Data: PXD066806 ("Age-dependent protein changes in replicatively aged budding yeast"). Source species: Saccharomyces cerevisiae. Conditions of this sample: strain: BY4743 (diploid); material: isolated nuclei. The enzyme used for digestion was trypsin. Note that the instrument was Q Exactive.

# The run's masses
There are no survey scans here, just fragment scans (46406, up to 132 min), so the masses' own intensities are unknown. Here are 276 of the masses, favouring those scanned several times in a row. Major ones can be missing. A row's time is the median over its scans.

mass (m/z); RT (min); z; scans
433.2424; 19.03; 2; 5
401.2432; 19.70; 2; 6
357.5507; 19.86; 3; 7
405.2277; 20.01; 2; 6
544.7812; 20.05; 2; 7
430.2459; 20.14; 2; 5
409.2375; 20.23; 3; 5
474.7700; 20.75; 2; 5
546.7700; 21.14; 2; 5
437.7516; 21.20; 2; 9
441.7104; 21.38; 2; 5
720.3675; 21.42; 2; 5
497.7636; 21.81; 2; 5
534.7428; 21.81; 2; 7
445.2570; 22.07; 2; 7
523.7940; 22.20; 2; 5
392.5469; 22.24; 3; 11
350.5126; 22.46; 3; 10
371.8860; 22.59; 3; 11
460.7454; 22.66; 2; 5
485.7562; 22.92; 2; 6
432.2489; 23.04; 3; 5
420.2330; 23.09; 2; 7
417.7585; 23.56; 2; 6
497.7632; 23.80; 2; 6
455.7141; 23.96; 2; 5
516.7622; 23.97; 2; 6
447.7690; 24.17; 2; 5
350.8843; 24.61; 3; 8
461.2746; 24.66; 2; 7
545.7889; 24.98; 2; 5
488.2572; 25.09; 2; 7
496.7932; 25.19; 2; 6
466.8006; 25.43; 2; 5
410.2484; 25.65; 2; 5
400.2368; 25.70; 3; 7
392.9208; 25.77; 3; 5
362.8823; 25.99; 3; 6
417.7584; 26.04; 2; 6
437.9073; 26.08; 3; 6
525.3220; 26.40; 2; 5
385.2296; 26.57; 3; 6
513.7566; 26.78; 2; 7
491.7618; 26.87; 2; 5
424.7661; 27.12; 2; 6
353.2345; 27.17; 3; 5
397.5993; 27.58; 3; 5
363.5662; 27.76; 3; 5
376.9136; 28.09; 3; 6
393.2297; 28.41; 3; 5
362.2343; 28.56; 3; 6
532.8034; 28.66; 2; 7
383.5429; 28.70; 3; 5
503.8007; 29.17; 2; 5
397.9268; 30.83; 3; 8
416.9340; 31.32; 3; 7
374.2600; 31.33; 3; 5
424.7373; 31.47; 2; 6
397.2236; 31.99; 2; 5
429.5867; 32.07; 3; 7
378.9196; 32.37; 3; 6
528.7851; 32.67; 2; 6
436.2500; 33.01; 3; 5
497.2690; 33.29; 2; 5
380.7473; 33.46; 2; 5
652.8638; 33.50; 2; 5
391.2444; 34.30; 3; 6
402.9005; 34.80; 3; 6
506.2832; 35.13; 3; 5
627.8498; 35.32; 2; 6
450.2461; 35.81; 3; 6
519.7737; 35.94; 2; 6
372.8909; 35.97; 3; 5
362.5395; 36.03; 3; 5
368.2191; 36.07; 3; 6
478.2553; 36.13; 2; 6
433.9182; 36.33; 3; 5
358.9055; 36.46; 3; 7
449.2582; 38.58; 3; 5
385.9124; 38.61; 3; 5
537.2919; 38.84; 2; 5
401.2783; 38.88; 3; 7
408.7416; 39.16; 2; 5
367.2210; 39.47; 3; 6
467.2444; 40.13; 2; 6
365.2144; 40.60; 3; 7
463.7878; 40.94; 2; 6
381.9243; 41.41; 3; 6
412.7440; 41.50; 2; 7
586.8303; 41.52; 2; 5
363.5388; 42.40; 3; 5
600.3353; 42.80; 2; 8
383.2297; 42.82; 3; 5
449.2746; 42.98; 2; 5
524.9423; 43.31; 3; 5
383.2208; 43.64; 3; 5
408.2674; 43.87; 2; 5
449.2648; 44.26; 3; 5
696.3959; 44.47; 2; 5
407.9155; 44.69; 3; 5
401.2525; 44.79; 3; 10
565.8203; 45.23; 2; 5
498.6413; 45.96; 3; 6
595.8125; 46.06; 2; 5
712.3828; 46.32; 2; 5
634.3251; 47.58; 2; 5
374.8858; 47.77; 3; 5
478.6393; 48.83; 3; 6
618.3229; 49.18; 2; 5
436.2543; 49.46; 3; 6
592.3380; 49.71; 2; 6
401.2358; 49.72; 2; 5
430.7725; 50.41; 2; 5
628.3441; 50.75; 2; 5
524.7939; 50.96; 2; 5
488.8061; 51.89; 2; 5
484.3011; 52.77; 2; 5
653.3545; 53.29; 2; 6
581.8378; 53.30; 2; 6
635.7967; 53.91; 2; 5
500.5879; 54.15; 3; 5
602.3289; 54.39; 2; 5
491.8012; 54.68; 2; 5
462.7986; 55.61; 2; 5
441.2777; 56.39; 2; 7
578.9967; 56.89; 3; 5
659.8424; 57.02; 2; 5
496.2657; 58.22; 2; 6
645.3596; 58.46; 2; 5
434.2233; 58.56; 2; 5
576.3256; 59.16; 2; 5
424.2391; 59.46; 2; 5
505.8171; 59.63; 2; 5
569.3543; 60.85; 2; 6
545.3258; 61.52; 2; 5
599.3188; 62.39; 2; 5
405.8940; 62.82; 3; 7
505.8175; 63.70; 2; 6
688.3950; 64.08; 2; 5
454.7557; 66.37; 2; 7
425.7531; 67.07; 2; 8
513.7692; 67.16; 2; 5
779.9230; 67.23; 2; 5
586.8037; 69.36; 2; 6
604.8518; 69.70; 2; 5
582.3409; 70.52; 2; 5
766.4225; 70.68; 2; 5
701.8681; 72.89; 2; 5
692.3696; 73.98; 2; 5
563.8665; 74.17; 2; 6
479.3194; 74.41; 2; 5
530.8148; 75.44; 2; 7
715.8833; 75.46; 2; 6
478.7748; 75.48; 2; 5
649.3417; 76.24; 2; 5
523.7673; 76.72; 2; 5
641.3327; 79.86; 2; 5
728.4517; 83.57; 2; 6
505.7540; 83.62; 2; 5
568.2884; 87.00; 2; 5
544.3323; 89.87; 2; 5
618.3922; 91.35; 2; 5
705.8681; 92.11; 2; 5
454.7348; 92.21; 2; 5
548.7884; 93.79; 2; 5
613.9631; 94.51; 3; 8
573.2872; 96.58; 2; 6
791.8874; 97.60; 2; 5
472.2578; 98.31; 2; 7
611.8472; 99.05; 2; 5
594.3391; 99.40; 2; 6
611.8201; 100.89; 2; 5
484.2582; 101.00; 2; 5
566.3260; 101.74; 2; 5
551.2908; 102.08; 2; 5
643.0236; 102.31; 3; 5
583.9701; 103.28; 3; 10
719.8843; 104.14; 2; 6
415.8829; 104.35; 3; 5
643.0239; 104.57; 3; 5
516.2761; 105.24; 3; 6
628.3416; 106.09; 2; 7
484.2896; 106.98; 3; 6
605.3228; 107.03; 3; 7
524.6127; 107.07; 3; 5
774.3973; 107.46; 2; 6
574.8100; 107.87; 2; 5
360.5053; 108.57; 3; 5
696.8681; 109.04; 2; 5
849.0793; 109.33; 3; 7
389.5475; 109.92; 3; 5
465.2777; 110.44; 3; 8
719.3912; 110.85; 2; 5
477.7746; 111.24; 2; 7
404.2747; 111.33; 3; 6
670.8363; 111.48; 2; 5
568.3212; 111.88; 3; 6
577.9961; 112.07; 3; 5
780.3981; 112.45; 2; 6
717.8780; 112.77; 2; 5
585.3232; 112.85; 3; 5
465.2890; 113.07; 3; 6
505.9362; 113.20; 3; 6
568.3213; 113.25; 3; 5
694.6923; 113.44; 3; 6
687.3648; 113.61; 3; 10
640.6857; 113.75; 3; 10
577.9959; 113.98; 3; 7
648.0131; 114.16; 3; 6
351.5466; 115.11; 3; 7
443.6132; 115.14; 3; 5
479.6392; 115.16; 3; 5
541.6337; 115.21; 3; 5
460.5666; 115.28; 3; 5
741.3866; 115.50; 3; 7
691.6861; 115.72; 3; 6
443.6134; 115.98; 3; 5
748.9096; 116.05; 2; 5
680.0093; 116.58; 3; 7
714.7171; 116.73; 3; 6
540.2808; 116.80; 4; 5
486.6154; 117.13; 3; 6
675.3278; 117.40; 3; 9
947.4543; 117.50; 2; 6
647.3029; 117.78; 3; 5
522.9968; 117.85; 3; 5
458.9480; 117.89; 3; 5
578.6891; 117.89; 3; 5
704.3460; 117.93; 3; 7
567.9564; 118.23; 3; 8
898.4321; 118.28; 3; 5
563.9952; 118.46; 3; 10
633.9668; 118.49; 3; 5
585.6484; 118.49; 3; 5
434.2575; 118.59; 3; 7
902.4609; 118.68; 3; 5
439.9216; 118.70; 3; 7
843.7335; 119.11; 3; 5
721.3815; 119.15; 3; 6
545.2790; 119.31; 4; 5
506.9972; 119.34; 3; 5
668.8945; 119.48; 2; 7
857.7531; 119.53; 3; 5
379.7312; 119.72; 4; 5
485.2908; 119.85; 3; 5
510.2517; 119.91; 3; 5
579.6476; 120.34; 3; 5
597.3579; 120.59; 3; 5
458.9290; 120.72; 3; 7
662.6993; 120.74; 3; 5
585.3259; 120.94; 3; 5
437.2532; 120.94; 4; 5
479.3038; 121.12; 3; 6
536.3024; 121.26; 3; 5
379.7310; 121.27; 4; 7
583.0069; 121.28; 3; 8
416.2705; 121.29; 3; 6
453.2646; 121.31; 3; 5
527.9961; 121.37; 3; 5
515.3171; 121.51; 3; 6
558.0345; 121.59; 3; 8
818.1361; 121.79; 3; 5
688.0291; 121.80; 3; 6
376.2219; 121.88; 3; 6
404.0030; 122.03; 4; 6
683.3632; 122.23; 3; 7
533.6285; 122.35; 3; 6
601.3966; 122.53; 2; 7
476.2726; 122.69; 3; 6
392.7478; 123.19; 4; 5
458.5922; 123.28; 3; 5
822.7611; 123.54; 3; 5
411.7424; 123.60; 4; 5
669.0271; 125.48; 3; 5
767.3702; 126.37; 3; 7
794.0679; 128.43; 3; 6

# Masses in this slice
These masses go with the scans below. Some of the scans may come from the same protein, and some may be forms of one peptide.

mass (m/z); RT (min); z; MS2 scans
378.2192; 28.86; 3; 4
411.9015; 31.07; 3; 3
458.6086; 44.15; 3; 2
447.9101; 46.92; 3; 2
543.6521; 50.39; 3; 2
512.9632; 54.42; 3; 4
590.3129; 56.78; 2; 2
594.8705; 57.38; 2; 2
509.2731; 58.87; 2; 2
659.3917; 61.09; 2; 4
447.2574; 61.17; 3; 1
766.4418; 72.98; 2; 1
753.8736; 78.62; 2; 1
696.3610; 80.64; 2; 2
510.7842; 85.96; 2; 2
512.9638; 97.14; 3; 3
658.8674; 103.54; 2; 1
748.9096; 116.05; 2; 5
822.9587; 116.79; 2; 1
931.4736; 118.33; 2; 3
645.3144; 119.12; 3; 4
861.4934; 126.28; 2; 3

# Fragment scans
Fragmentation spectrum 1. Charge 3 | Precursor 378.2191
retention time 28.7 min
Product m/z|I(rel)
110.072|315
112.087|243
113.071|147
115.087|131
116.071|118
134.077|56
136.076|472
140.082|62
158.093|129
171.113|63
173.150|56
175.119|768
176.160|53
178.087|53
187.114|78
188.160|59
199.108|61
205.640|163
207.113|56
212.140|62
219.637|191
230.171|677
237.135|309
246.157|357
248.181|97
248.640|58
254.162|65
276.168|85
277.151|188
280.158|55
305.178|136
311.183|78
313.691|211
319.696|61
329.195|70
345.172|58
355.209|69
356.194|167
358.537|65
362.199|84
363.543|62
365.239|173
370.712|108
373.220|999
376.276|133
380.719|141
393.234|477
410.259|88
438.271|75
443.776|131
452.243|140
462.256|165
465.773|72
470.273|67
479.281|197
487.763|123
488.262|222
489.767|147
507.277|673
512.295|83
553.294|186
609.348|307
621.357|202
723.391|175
Proposed peptide: (+229.16)-YNPRPTR
Confidence in the match: 0.98
Other possibilities: none
Source protein: Pyruvate kinase 1 (CDC19, P00549)
Interpreted peaks: 175.119 -> y1, 276.168 -> y2, 373.220 -> y3, 187.114 -> y3++, 313.691 -> y5++, 370.712 -> y6++, 393.234 -> b1, 507.277 -> b2, 380.719 -> b4++, 158.093 -> y1-NH3, 355.209 -> y3-H2O, 356.194 -> y3-NH3, 512.295 -> y4-NH3, 609.348 -> y5-NH3, 305.178 -> y5-NH3++, 723.391 -> y6-NH3, 362.199 -> y6-NH3++, 365.239 -> a1, 479.281 -> a2, 171.113 -> internal PT-CO, 199.108 -> internal PT, 254.162 -> internal PR, 112.087 -> Imm-R-NH3, 136.076 -> Imm-Y, 230.171 -> intact tag

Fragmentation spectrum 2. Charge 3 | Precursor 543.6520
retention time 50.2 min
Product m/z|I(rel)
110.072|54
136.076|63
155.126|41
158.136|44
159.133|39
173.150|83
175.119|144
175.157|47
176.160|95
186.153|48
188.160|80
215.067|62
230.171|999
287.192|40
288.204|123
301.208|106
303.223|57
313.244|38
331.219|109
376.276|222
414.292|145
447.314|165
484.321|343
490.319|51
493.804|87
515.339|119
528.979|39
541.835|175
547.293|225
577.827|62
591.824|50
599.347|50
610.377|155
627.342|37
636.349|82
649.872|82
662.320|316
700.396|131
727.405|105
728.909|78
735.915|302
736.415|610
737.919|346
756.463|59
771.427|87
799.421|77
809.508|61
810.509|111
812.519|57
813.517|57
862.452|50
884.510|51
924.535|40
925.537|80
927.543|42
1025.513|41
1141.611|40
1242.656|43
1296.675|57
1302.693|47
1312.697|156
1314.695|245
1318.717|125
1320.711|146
Proposed peptide: (+229.16)-TTDDK(+229.16)YAK(+229.16)
Confidence in the match: 0.99
Other possibilities: none
Source protein: Pyruvate kinase 1 (CDC19, P00549)
Interpreted peaks: 376.276 -> y1, 447.314 -> y2, 610.377 -> y3, 484.321 -> y4++, 541.835 -> y5++, 599.347 -> y6++, 649.872 -> y7++, 331.219 -> b1, 547.293 -> b3, 662.320 -> b4, 591.824 -> b6++, 627.342 -> b7++, 303.223 -> a1, 136.076 -> Imm-Y, 230.171 -> intact tag

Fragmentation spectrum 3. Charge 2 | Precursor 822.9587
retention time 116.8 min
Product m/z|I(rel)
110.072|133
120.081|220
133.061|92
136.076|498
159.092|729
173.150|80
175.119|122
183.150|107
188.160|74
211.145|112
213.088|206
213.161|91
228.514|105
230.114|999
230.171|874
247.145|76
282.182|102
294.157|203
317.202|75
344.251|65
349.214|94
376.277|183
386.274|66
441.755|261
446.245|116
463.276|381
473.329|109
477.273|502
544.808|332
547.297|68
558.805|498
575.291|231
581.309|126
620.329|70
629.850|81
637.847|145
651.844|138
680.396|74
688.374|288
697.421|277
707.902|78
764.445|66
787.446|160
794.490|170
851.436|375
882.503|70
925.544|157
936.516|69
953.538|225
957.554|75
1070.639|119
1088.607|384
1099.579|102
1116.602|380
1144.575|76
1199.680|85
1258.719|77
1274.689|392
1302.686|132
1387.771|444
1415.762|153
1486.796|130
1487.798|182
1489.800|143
Proposed peptide: (+229.16)-SEELYPGRPLAIA
Confidence in the match: 0.80
Other possibilities: (+229.16)-SEELYPGRLPAIA (confidence 0.20)
Source protein: Pyruvate kinase 1 (CDC19, P00549), if the peptide is right
Interpreted peaks, taking the likeliest candidate: 794.490 -> y8, 957.554 -> y9, 1070.639 -> y10, 1199.680 -> y11, 317.202 -> b1, 446.245 -> b2, 575.291 -> b3, 688.374 -> b4, 851.436 -> b5, 581.309 -> b8++, 547.297 -> a3, 136.076 -> Imm-Y, 230.171 -> intact tag

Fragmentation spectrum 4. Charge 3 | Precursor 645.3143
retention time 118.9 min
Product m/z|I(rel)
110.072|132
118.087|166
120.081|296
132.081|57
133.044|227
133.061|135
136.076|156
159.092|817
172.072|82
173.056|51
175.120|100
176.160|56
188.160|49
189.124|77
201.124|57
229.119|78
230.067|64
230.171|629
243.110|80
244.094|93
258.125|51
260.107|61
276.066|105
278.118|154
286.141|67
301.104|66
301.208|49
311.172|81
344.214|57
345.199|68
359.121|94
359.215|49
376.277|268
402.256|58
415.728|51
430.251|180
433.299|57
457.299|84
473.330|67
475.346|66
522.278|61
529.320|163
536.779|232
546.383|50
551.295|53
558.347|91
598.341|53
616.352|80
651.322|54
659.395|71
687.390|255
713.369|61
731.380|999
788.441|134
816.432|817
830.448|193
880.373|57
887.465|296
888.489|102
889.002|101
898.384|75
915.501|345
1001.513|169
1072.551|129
Proposed peptide: (+229.16)-AEVSDVGNAILDGADC(+57.02)V
Confidence in the match: 0.99
Other possibilities: none
Source protein: Pyruvate kinase 1 (CDC19, P00549)
Interpreted peaks: 118.087 -> y1, 278.118 -> y2, 301.208 -> b1, 430.251 -> b2, 529.320 -> b3, 616.352 -> b4, 731.380 -> b5, 830.448 -> b6, 887.465 -> b7, 1001.513 -> b8, 1072.551 -> b9, 260.107 -> y2-H2O, 598.341 -> b4-H2O, 713.369 -> b5-H2O, 402.256 -> a2, 243.110 -> internal GNA, 244.094 -> internal DGA, 286.141 -> internal LDG, 359.121 -> internal DGAD, 133.044 -> Imm-C(cam), 230.171 -> intact tag

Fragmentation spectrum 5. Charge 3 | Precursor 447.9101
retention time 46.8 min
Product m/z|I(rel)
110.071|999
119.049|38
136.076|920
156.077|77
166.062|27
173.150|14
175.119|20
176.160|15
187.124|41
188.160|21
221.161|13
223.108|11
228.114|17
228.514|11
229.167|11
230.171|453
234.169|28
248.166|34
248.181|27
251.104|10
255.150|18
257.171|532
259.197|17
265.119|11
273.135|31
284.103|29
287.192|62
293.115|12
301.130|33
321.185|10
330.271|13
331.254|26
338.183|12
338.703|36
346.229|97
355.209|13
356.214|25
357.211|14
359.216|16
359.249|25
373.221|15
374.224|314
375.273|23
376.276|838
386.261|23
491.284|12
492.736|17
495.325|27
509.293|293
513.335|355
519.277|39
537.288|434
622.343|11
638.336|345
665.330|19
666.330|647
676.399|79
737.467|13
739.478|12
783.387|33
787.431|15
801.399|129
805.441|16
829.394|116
Proposed peptide: (+229.16)-GSYEYHK(+229.16)
Confidence in the match: 0.99
Other possibilities: none
Source protein: Pyruvate kinase 1 (CDC19, P00549)
Interpreted peaks: 376.276 -> y1, 513.335 -> y2, 257.171 -> y2++, 676.399 -> y3, 338.703 -> y3++, 805.441 -> y4, 287.192 -> b1, 374.224 -> b2, 537.288 -> b3, 666.330 -> b4, 829.394 -> b5, 359.249 -> y1-NH3, 495.325 -> y2-H2O, 787.431 -> y4-H2O, 356.214 -> b2-H2O, 519.277 -> b3-H2O, 259.197 -> a1, 346.229 -> a2, 509.293 -> a3, 638.336 -> a4, 801.399 -> a5, 223.108 -> internal SY-CO, 251.104 -> internal SY, 265.119 -> internal YE-CO, 273.135 -> internal YH-CO, 293.115 -> internal YE, 301.130 -> internal YH, 110.071 -> Imm-H, 136.076 -> Imm-Y, 230.171 -> intact tag

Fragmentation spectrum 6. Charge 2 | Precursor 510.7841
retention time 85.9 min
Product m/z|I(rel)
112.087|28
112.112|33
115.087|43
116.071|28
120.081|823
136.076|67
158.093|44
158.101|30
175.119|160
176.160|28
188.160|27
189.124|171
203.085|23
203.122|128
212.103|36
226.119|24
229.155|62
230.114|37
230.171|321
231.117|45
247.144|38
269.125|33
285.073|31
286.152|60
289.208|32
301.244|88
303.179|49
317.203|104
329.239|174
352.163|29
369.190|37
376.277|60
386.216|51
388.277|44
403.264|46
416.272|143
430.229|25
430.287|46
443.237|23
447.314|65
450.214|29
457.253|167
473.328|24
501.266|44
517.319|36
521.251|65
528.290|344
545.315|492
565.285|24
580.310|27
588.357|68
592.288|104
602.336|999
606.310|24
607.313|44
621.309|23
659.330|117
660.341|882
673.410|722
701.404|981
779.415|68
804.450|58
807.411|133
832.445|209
Proposed peptide: (+229.16)-VTDGVMVA
Confidence in the match: 0.98
Other possibilities: none
Source protein: Pyruvate kinase 1 (CDC19, P00549)
Interpreted peaks: 189.124 -> y2, 329.239 -> b1, 430.287 -> b2, 545.315 -> b3, 602.336 -> b4, 701.404 -> b5, 832.445 -> b6, 301.244 -> a1, 517.319 -> a3, 673.410 -> a5, 804.450 -> a6, 230.171 -> intact tag

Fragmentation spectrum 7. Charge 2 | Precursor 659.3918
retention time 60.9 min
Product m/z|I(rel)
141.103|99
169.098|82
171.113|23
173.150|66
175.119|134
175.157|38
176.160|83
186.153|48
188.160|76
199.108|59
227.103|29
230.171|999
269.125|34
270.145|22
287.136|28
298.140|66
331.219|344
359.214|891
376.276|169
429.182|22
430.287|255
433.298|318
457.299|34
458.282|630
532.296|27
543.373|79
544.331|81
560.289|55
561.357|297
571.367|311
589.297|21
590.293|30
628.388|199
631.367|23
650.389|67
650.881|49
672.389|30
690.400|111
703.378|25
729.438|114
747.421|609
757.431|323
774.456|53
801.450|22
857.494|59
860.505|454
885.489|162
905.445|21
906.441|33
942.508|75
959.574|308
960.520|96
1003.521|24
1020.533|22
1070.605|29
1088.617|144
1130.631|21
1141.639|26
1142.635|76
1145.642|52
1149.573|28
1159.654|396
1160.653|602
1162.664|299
Proposed peptide: (+229.16)-EVLGEQGK(+229.16)
Confidence in the match: 0.99
Other possibilities: none
Source protein: Pyruvate kinase 1 (CDC19, P00549)
Interpreted peaks: 376.276 -> y1, 433.298 -> y2, 561.357 -> y3, 690.400 -> y4, 747.421 -> y5, 860.505 -> y6, 959.574 -> y7, 359.214 -> b1, 458.282 -> b2, 571.367 -> b3, 628.388 -> b4, 757.431 -> b5, 885.489 -> b6, 942.508 -> b7, 544.331 -> y3-NH3, 672.389 -> y4-H2O, 331.219 -> a1, 430.287 -> a2, 543.373 -> a3, 729.438 -> a5, 857.494 -> a6, 650.389 -> parent-H2O++, 650.881 -> parent-NH3++, 171.113 -> internal LG, 230.171 -> intact tag

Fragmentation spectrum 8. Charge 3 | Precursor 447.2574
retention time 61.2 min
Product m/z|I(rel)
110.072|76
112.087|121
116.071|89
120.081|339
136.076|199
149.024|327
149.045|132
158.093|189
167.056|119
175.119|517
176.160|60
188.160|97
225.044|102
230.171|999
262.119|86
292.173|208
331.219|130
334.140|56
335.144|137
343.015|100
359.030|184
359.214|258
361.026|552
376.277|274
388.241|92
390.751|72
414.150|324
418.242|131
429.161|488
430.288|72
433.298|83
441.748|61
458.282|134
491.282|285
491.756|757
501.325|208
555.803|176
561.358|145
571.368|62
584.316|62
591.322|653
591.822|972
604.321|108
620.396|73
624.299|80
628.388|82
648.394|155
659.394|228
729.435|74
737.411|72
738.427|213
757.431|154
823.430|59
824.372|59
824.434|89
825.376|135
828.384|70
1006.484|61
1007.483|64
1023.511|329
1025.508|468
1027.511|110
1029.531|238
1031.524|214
Proposed peptide: (+229.16)-EVLGEQGK(+229.16) plus a sodium ion in place of a proton (+21.982 Da), site not determined
Confidence in the match: 0.40
Other possibilities: something else (confidence 0.60)
Source protein: Pyruvate kinase 1 (CDC19, P00549), if the peptide is right
Interpreted peaks: 376.277 -> y1, 433.298 -> y2, 561.358 -> y3, 441.748 -> y6++, 491.282 -> y7++, 359.214 -> b1, 458.282 -> b2, 571.368 -> b3, 628.388 -> b4, 331.219 -> a1, 430.288 -> a2, 230.171 -> intact tag

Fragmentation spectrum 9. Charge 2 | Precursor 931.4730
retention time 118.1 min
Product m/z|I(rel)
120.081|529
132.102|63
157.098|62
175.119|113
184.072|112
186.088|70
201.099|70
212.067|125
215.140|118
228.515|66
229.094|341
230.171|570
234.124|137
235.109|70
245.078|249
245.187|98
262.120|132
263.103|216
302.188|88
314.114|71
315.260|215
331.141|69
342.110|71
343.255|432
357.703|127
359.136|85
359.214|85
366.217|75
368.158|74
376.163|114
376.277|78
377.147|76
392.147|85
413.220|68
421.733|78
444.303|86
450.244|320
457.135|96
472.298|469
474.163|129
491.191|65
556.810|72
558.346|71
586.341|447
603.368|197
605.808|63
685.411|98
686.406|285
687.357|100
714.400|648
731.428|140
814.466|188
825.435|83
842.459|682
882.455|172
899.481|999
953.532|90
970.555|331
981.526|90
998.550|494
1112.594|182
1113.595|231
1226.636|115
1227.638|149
Proposed peptide: (+229.16)-IENQQGVNNFDEIL
Confidence in the match: 0.99
Other possibilities: none
Source protein: Pyruvate kinase 1 (CDC19, P00549)
Interpreted peaks: 132.102 -> y1, 245.187 -> y2, 343.255 -> b1, 472.298 -> b2, 586.341 -> b3, 714.400 -> b4, 842.459 -> b5, 899.481 -> b6, 998.550 -> b7, 1112.594 -> b8, 1226.636 -> b9, 825.435 -> b5-NH3, 882.455 -> b6-NH3, 981.526 -> b7-NH3, 315.260 -> a1, 444.303 -> a2, 558.346 -> a3, 686.406 -> a4, 814.466 -> a5, 970.555 -> a7, 157.098 -> internal GV, 186.088 -> internal QG, 201.099 -> internal NN-CO, 229.094 -> internal NN, 234.124 -> internal NF-CO, 235.109 -> internal FD-CO, 245.078 -> internal DE, 262.120 -> internal NF, 263.103 -> internal FD, 376.163 -> internal NNF, 377.147 -> internal NFD, 392.147 -> internal FDE, 491.191 -> internal NNFD, 120.081 -> Imm-F, 230.171 -> intact tag, 1113.595 -> b8 M+1, 1227.638 -> b9 M+1

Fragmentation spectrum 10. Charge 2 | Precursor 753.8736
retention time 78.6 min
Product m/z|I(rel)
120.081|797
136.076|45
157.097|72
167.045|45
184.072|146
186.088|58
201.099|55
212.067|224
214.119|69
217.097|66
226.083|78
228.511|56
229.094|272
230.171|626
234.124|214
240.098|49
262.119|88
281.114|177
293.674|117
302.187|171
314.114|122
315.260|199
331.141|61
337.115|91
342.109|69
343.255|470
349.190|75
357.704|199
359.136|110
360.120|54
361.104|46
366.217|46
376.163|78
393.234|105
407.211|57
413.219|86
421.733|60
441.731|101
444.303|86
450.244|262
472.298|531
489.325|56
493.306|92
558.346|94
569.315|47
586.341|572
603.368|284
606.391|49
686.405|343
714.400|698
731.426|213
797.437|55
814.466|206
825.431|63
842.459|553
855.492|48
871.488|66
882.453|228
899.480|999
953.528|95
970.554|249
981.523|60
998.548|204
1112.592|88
Relative to scan 9, the neutral mass is about 355.20 Da lighter. Shared peaks include scan 9's b1, b2, b3, b4, b5, b6, b7 and b8.
Proposed peptide: (+229.16)-IENQQGVNNFD
Confidence in the match: 0.99
Other possibilities: none
Source protein: Pyruvate kinase 1 (CDC19, P00549)
Interpreted peaks: 281.114 -> y2, 343.255 -> b1, 472.298 -> b2, 586.341 -> b3, 714.400 -> b4, 842.459 -> b5, 899.480 -> b6, 998.548 -> b7, 1112.592 -> b8, 569.315 -> b3-NH3, 825.431 -> b5-NH3, 882.453 -> b6-NH3, 981.523 -> b7-NH3, 315.260 -> a1, 444.303 -> a2, 558.346 -> a3, 686.405 -> a4, 814.466 -> a5, 871.488 -> a6, 970.554 -> a7, 157.097 -> internal GV, 186.088 -> internal QG, 201.099 -> internal NN-CO, 214.119 -> internal VN, 229.094 -> internal NN, 234.124 -> internal NF-CO, 262.119 -> internal NF, 376.163 -> internal NNF, 120.081 -> Imm-F, 230.171 -> intact tag

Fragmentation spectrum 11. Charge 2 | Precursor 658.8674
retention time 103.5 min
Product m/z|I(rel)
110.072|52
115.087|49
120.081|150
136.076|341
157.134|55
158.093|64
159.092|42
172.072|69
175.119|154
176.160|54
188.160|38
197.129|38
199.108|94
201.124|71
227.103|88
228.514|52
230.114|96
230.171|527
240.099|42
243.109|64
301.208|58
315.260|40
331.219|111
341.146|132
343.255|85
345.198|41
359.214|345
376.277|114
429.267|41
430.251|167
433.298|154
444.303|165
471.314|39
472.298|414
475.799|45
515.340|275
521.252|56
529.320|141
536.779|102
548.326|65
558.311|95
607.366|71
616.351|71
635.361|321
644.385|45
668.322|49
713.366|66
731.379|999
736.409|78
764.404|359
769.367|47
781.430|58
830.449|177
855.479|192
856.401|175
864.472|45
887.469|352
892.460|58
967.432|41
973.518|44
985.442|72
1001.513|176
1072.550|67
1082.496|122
Relative to scan 4, this peptide measures about 617.20 Da lighter. The peaks in common include scan 4's b2, b3, b4, b5, b6, b7, b8 and b9.
Proposed peptide: (+229.16)-AEVSDVGNAIL
Confidence in the match: 0.99
Other possibilities: none
Source protein: Pyruvate kinase 1 (CDC19, P00549)
Interpreted peaks: 301.208 -> b1, 430.251 -> b2, 529.320 -> b3, 616.351 -> b4, 731.379 -> b5, 830.449 -> b6, 887.469 -> b7, 1001.513 -> b8, 1072.550 -> b9, 713.366 -> b5-H2O, 973.518 -> a8, 243.109 -> internal GNA, 230.171 -> intact tag

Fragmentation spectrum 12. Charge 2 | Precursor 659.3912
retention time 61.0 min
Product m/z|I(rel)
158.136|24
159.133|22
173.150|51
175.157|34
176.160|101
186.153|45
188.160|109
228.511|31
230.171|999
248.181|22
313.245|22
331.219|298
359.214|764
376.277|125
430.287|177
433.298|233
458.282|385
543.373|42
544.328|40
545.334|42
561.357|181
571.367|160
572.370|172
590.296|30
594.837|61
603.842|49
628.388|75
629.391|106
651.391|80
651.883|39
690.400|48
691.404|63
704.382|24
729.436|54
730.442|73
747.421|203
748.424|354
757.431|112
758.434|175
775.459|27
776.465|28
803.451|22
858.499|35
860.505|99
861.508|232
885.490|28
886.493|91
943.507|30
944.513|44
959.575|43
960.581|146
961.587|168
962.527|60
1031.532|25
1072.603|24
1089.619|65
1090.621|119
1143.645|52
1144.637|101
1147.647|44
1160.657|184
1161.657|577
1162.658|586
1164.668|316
The same precursor as scan 7 and at about the same time. The peaks in common include scan 7's b6, y1, y2, y3, y4, y5, y6 and y7.
Proposed peptide: (+229.16)-EVLGEQGK(+229.16)
Confidence in the match: 0.99
Other possibilities: none
Source protein: Pyruvate kinase 1 (CDC19, P00549)
Interpreted peaks: 376.277 -> y1, 433.298 -> y2, 561.357 -> y3, 690.400 -> y4, 747.421 -> y5, 860.505 -> y6, 959.575 -> y7, 359.214 -> b1, 458.282 -> b2, 571.367 -> b3, 628.388 -> b4, 757.431 -> b5, 885.490 -> b6, 544.328 -> y3-NH3, 331.219 -> a1, 430.287 -> a2, 543.373 -> a3, 729.436 -> a5, 230.171 -> intact tag

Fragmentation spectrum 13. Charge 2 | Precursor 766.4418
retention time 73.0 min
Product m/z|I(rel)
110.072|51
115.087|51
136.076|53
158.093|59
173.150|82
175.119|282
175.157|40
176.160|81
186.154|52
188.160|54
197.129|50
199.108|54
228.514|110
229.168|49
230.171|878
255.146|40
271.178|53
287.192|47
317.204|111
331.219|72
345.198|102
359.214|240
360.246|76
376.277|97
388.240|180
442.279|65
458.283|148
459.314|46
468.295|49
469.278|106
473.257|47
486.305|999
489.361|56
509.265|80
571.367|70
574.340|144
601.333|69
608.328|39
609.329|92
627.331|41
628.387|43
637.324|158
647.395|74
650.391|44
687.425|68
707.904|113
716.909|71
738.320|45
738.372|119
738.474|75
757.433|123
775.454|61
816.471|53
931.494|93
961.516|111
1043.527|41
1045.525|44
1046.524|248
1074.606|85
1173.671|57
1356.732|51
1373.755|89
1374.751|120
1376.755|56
Against scan 7, this peptide measures about 214.10 Da heavier. Shared peaks include that scan's b1, b2, b3, b4 and b5. Moved by the same mass: that scan's y2 to 647.395 (y4 here), y3 to 775.454 (y5 here), y5 to 961.516 (y7 here), y6 to 1074.606 (y8 here), y7 to 1173.671 (y9 here).
Proposed peptide: (+229.16)-EVLGEQGK(+229.16)DV
Confidence in the match: 0.99
Other possibilities: none
Source protein: Pyruvate kinase 1 (CDC19, P00549)
Interpreted peaks: 647.395 -> y4, 775.454 -> y5, 961.516 -> y7, 1074.606 -> y8, 1173.671 -> y9, 359.214 -> b1, 458.283 -> b2, 571.367 -> b3, 628.387 -> b4, 757.433 -> b5, 650.391 -> b8++, 707.904 -> b9++, 331.219 -> a1, 230.171 -> intact tag

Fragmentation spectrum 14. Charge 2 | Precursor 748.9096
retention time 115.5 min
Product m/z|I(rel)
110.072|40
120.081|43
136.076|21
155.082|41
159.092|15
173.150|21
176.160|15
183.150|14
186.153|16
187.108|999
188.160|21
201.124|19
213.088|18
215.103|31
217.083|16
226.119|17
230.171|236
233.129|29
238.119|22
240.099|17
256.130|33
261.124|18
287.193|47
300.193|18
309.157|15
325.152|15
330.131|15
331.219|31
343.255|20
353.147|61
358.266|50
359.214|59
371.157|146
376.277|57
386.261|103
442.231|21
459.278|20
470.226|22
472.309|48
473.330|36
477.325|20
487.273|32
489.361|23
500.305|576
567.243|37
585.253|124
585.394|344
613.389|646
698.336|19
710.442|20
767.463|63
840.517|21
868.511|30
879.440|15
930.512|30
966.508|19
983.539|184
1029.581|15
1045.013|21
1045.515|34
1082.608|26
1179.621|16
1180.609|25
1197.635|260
Proposed peptide: (+229.16)-GVNLPGTDVDLPA
Confidence in the match: 0.99
Other possibilities: none
Source protein: Pyruvate kinase 1 (CDC19, P00549)
Interpreted peaks: 187.108 -> y2, 300.193 -> y3, 287.193 -> b1, 386.261 -> b2, 500.305 -> b3, 613.389 -> b4, 710.442 -> b5, 767.463 -> b6, 868.511 -> b7, 983.539 -> b8, 1082.608 -> b9, 1197.635 -> b10, 966.508 -> b8-NH3, 1179.621 -> b10-H2O, 1180.609 -> b10-NH3, 358.266 -> a2, 472.309 -> a3, 585.394 -> a4, 840.517 -> a7, 155.082 -> internal PG, 215.103 -> internal DV, 217.083 -> internal TD, 238.119 -> internal PGT-H2O, 256.130 -> internal PGT, 330.131 -> internal DVD, 371.157 -> internal PGTD, 470.226 -> internal PGTDV, 585.253 -> internal PGTDVD, 230.171 -> intact tag

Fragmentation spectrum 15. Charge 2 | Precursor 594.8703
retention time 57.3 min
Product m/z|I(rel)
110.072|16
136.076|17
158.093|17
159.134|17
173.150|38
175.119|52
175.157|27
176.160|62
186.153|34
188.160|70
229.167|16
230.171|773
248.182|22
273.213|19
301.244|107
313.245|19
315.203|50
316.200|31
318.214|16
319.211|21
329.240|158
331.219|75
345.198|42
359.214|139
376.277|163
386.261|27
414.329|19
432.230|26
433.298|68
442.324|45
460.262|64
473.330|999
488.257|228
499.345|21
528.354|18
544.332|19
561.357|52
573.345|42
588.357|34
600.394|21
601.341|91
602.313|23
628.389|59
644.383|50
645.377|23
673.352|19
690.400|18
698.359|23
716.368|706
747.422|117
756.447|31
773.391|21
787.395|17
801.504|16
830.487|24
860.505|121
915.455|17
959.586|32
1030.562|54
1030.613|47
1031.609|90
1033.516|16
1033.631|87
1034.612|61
Proposed peptide: (+229.16)-VLGEQGK(+229.16)
Confidence in the match: 0.50
Other possibilities: (+229.16)-VIGEQGK(+229.16) (confidence 0.50)
Source protein: Pyruvate kinase 1 (CDC19, P00549) (or a close relative)
Interpreted peaks, taking the likeliest candidate: 376.277 -> y1, 433.298 -> y2, 561.357 -> y3, 690.400 -> y4, 747.422 -> y5, 860.505 -> y6, 329.240 -> b1, 442.324 -> b2, 499.345 -> b3, 628.389 -> b4, 756.447 -> b5, 544.332 -> y3-NH3, 301.244 -> a1, 414.329 -> a2, 600.394 -> a4, 230.171 -> intact tag

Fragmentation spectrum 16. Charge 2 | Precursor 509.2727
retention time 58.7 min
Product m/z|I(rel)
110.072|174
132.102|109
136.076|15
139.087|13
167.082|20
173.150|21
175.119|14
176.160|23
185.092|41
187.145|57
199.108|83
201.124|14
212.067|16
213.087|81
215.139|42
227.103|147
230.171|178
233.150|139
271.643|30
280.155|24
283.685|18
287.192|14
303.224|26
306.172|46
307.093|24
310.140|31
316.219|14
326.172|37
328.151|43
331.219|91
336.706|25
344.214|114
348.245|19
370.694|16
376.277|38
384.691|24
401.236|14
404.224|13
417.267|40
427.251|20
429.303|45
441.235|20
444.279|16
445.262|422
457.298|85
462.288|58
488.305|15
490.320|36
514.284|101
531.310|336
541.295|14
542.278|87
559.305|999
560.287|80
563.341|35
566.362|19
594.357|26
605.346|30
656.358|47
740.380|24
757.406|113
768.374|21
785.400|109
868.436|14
Proposed peptide: (+229.16)-TNNPETL
Confidence in the match: 0.99
Other possibilities: none
Source protein: Pyruvate kinase 1 (CDC19, P00549)
Interpreted peaks: 132.102 -> y1, 233.150 -> y2, 331.219 -> b1, 445.262 -> b2, 559.305 -> b3, 656.358 -> b4, 785.400 -> b5, 215.139 -> y2-H2O, 441.235 -> y4-H2O, 427.251 -> b2-H2O, 541.295 -> b3-H2O, 542.278 -> b3-NH3, 768.374 -> b5-NH3, 868.436 -> b6-H2O, 303.224 -> a1, 417.267 -> a2, 531.310 -> a3, 757.406 -> a5, 199.108 -> internal PE-CO, 227.103 -> internal PE, 310.140 -> internal PET-H2O, 328.151 -> internal PET, 230.171 -> intact tag

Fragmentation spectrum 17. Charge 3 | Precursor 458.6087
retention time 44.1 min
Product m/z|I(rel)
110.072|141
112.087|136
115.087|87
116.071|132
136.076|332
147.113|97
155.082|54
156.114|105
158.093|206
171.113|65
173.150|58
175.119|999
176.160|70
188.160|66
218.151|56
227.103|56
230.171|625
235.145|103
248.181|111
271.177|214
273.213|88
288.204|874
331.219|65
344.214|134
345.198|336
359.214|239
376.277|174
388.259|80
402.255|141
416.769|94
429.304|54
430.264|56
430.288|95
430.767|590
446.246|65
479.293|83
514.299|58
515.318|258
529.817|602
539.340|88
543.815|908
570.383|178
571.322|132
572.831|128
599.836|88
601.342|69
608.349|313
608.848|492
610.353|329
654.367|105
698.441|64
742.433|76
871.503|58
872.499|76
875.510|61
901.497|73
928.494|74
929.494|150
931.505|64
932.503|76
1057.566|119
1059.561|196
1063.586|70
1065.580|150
Proposed peptide: (+229.16)-DTK(+229.16)GPEIR
Confidence in the match: 0.99
Other possibilities: none
Source protein: Pyruvate kinase 1 (CDC19, P00549) (or a close relative)
Interpreted peaks: 175.119 -> y1, 288.204 -> y2, 514.299 -> y4, 571.322 -> y5, 515.318 -> y7++, 345.198 -> b1, 446.246 -> b2, 402.255 -> b3++, 430.767 -> b4++, 479.293 -> b5++, 543.815 -> b6++, 158.093 -> y1-NH3, 271.177 -> y2-NH3, 155.082 -> internal GP, 227.103 -> internal PE, 112.087 -> Imm-R-NH3, 230.171 -> intact tag

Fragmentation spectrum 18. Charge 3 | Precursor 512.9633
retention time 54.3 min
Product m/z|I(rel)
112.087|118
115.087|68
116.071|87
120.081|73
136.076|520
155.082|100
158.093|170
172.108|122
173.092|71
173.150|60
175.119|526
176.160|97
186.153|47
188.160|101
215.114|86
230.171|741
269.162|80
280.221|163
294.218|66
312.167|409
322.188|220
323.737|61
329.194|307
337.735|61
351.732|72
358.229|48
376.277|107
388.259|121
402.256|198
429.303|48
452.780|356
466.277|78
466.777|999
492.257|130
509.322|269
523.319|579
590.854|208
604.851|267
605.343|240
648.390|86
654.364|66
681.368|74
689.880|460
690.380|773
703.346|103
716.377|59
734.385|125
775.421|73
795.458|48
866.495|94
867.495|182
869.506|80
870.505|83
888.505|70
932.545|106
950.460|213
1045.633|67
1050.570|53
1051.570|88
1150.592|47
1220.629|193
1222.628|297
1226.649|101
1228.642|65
Proposed peptide: (+229.16)-K(+229.16)SEELYPGR
Confidence in the match: 0.99
Other possibilities: none
Source protein: Pyruvate kinase 1 (CDC19, P00549)
Interpreted peaks: 175.119 -> y1, 329.194 -> y3, 492.257 -> y4, 605.343 -> y5, 734.385 -> y6, 950.460 -> y8, 294.218 -> b1++, 337.735 -> b2++, 402.256 -> b3++, 932.545 -> b4, 466.777 -> b4++, 1045.633 -> b5, 523.319 -> b5++, 604.851 -> b6++, 158.093 -> y1-NH3, 215.114 -> y2-NH3, 312.167 -> y3-NH3, 716.377 -> y6-H2O, 155.082 -> internal PG, 112.087 -> Imm-R-NH3, 136.076 -> Imm-Y, 230.171 -> intact tag

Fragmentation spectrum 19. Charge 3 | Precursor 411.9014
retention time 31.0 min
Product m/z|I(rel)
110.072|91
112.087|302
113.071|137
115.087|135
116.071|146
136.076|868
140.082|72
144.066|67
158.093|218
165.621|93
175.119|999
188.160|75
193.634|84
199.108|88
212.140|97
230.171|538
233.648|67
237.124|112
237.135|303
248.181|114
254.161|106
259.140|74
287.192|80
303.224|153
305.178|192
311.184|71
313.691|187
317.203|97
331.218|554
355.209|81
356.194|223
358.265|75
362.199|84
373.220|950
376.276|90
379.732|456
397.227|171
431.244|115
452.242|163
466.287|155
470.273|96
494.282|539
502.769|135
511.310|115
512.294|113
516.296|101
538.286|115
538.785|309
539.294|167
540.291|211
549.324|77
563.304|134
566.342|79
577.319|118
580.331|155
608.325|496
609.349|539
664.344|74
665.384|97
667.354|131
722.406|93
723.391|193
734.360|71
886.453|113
Against scan 1, this peptide measures about 101.05 Da heavier. Shared peaks include that scan's y1, y3 and y5++. Moved by the same mass, divided by the ion's charge: that scan's b1 to 494.282 (b2 here), b2 to 608.325 (b3 here), b4++ to 431.244 (b5++ here).
Proposed peptide: (+229.16)-TYNPRPTR
Confidence in the match: 0.98
Other possibilities: none
Source protein: Pyruvate kinase 1 (CDC19, P00549)
Interpreted peaks: 175.119 -> y1, 373.220 -> y3, 313.691 -> y5++, 452.242 -> y7++, 331.218 -> b1, 494.282 -> b2, 608.325 -> b3, 431.244 -> b5++, 158.093 -> y1-NH3, 259.140 -> y2-NH3, 355.209 -> y3-H2O, 356.194 -> y3-NH3, 511.310 -> y4-H2O, 512.294 -> y4-NH3, 609.349 -> y5-NH3, 305.178 -> y5-NH3++, 722.406 -> y6-H2O, 723.391 -> y6-NH3, 362.199 -> y6-NH3++, 886.453 -> y7-NH3, 303.224 -> a1, 466.287 -> a2, 580.331 -> a3, 199.108 -> internal PT, 254.161 -> internal PR, 112.087 -> Imm-R-NH3, 136.076 -> Imm-Y, 230.171 -> intact tag

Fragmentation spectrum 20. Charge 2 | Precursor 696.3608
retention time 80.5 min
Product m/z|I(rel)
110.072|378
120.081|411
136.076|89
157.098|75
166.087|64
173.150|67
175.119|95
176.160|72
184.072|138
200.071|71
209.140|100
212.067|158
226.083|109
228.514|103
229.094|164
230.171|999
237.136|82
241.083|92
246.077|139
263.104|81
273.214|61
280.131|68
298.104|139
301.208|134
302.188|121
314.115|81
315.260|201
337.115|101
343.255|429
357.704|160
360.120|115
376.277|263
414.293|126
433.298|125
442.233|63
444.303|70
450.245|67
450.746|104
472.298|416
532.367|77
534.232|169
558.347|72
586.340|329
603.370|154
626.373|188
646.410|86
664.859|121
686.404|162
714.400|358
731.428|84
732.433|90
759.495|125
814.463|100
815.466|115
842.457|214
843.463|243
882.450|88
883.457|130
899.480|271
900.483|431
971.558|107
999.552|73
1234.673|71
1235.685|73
Against scan 10, this peptide measures about 115.03 Da lighter. Recurring here: that scan's b1, b2, b3, b4, b5 and b6. Shifted by that mass: scan 10's y2 to 166.087 (y1 here).
Proposed peptide: (+229.16)-IENQQGVNNF
Confidence in the match: 0.99
Other possibilities: none
Source protein: Pyruvate kinase 1 (CDC19, P00549)
Interpreted peaks: 166.087 -> y1, 280.131 -> y2, 343.255 -> b1, 472.298 -> b2, 586.340 -> b3, 714.400 -> b4, 842.457 -> b5, 899.480 -> b6, 263.104 -> y2-NH3, 882.450 -> b6-NH3, 315.260 -> a1, 444.303 -> a2, 558.347 -> a3, 686.404 -> a4, 814.463 -> a5, 120.081 -> Imm-F, 230.171 -> intact tag

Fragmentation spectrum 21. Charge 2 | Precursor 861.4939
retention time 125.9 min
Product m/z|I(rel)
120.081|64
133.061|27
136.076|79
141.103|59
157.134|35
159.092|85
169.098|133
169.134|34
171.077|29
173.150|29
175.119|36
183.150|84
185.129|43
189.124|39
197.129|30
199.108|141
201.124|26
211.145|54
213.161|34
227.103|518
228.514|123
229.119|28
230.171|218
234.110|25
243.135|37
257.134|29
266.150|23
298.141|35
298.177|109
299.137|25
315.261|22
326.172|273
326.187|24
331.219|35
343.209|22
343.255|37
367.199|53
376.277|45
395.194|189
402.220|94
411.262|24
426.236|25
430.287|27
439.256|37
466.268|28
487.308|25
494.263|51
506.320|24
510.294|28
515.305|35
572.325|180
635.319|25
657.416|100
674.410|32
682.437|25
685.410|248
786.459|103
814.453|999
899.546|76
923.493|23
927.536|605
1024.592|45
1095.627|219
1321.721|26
Proposed peptide: (+229.16)-GDLGIEIPAPEVLAV
Confidence in the match: 0.99
Other possibilities: none
Source protein: Pyruvate kinase 1 (CDC19, P00549)
Interpreted peaks: 189.124 -> y2, 402.220 -> b2, 515.305 -> b3, 572.325 -> b4, 685.410 -> b5, 814.453 -> b6, 927.536 -> b7, 1024.592 -> b8, 1095.627 -> b9, 1321.721 -> b11, 487.308 -> a3, 657.416 -> a5, 786.459 -> a6, 899.546 -> a7, 141.103 -> internal PA-CO, 157.134 -> internal LA-CO, 169.098 -> internal PA, 183.150 -> internal IP-CO, 185.129 -> internal LA, 199.108 -> internal PE-CO, 201.124 -> internal DL-CO, 211.145 -> internal IP, 213.161 -> internal VL, 227.103 -> internal PE, 229.119 -> internal DL, 243.135 -> internal IE, 266.150 -> internal PAP, 298.141 -> internal APE, 326.172 -> internal PEV, 395.194 -> internal PAPE, 439.256 -> internal PEVL, 494.263 -> internal PAPEV, 510.294 -> internal PEVLA, 230.171 -> intact tag

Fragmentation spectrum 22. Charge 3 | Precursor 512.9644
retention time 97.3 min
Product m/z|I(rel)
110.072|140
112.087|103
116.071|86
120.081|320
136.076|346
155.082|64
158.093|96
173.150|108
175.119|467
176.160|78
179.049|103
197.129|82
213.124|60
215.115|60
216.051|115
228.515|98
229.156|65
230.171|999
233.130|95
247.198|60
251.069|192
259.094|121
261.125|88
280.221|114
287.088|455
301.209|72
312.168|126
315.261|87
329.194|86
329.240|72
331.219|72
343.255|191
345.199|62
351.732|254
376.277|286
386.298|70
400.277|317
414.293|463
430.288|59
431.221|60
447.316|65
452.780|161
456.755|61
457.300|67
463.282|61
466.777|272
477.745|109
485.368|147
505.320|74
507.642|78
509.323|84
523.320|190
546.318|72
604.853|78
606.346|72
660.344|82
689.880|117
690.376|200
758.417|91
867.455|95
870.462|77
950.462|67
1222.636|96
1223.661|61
The same precursor as scan 18, but 43 min later. The peaks in common include that scan's b4++, b5++, b6++, y1, y3 and y8.
Proposed peptide: (+229.16)-K(+229.16)SEELYPGR
Confidence in the match: 0.98
Other possibilities: none
Source protein: Pyruvate kinase 1 (CDC19, P00549)
Interpreted peaks: 175.119 -> y1, 329.194 -> y3, 950.462 -> y8, 466.777 -> b4++, 523.320 -> b5++, 604.853 -> b6++, 158.093 -> y1-NH3, 215.115 -> y2-NH3, 312.168 -> y3-NH3, 112.087 -> Imm-R-NH3, 136.076 -> Imm-Y, 230.171 -> intact tag

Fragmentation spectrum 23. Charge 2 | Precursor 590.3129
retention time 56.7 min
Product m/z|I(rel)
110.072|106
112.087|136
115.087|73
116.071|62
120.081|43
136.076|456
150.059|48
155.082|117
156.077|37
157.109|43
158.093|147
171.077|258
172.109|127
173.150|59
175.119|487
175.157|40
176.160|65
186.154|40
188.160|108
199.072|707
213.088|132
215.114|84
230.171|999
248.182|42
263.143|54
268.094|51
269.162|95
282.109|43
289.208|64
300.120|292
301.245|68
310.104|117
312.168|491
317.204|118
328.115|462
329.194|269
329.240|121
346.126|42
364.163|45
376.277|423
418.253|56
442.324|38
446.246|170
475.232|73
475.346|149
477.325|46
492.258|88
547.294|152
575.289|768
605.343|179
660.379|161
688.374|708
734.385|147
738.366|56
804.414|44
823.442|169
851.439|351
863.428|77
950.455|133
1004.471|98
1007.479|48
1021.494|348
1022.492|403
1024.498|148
Relative to scan 18, this peptide measures about 357.26 Da lighter. Recurring here: scan 18's y1, y3, y4, y5 and y6. Shifted by that mass: that scan's b4 to 575.289 (b3 here), b5 to 688.374 (b4 here).
Proposed peptide: (+229.16)-SEELYPGR
Confidence in the match: 0.99
Other possibilities: none
Source protein: Pyruvate kinase 1 (CDC19, P00549)
Interpreted peaks: 175.119 -> y1, 329.194 -> y3, 492.258 -> y4, 605.343 -> y5, 734.385 -> y6, 863.428 -> y7, 317.204 -> b1, 446.246 -> b2, 575.289 -> b3, 688.374 -> b4, 851.439 -> b5, 157.109 -> y1-H2O, 158.093 -> y1-NH3, 215.114 -> y2-NH3, 312.168 -> y3-NH3, 475.232 -> y4-NH3, 289.208 -> a1, 418.253 -> a2, 547.294 -> a3, 660.379 -> a4, 823.442 -> a5, 155.082 -> internal PG, 112.087 -> Imm-R-NH3, 136.076 -> Imm-Y, 230.171 -> intact tag

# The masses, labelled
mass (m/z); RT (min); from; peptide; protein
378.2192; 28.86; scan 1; (+229.16)-YNPRPTR; CDC19
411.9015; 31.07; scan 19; (+229.16)-TYNPRPTR; CDC19
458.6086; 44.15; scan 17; (+229.16)-DTK(+229.16)GPEIR; CDC19 (or a close relative)
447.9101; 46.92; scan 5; (+229.16)-GSYEYHK(+229.16); CDC19
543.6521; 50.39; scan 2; (+229.16)-TTDDK(+229.16)YAK(+229.16); CDC19
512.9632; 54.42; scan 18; (+229.16)-K(+229.16)SEELYPGR; CDC19
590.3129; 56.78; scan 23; (+229.16)-SEELYPGR; CDC19
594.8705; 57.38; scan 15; (+229.16)-VLGEQGK(+229.16) (I or L uncertain); CDC19 (or a close relative)
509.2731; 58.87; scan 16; (+229.16)-TNNPETL; CDC19
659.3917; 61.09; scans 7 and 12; (+229.16)-EVLGEQGK(+229.16); CDC19
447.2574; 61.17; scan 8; (+229.16)-EVLGEQGK(+229.16) and a sodium ion in place of a proton (+21.982 Da), position not fixed by the fragments (only a guess); CDC19, if the peptide is right
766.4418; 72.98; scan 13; (+229.16)-EVLGEQGK(+229.16)DV; CDC19
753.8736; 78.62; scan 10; (+229.16)-IENQQGVNNFD; CDC19
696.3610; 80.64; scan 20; (+229.16)-IENQQGVNNF; CDC19
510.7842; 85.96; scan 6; (+229.16)-VTDGVMVA; CDC19
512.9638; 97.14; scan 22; (+229.16)-K(+229.16)SEELYPGR; CDC19
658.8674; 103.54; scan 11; (+229.16)-AEVSDVGNAIL; CDC19
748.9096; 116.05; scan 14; (+229.16)-GVNLPGTDVDLPA; CDC19
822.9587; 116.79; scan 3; (+229.16)-SEELYPGRPLAIA (uncertain); CDC19, if the peptide is right
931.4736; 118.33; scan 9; (+229.16)-IENQQGVNNFDEIL; CDC19
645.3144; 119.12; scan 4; (+229.16)-AEVSDVGNAILDGADC(+57.02)V; CDC19
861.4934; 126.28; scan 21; (+229.16)-GDLGIEIPAPEVLAV; CDC19

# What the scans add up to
- Scans 1, 2, 4, 5, 6, 7, 9, 10, 11, 12, 13, 14, 15, 16, 17, 18, 19, 20, 21, 22 and 23: 19 peptides of Pyruvate kinase 1 (CDC19, P00549). These scans cover residues 31-37, 55-61, 69-77, 84-91, 112-119, 178-190, 226-235, 241-254, 256-263, 265-279 and 305-329 of its 500 residues. 2 of the peptides could also come from a close relative. Scans 3 and 8 may belong here too.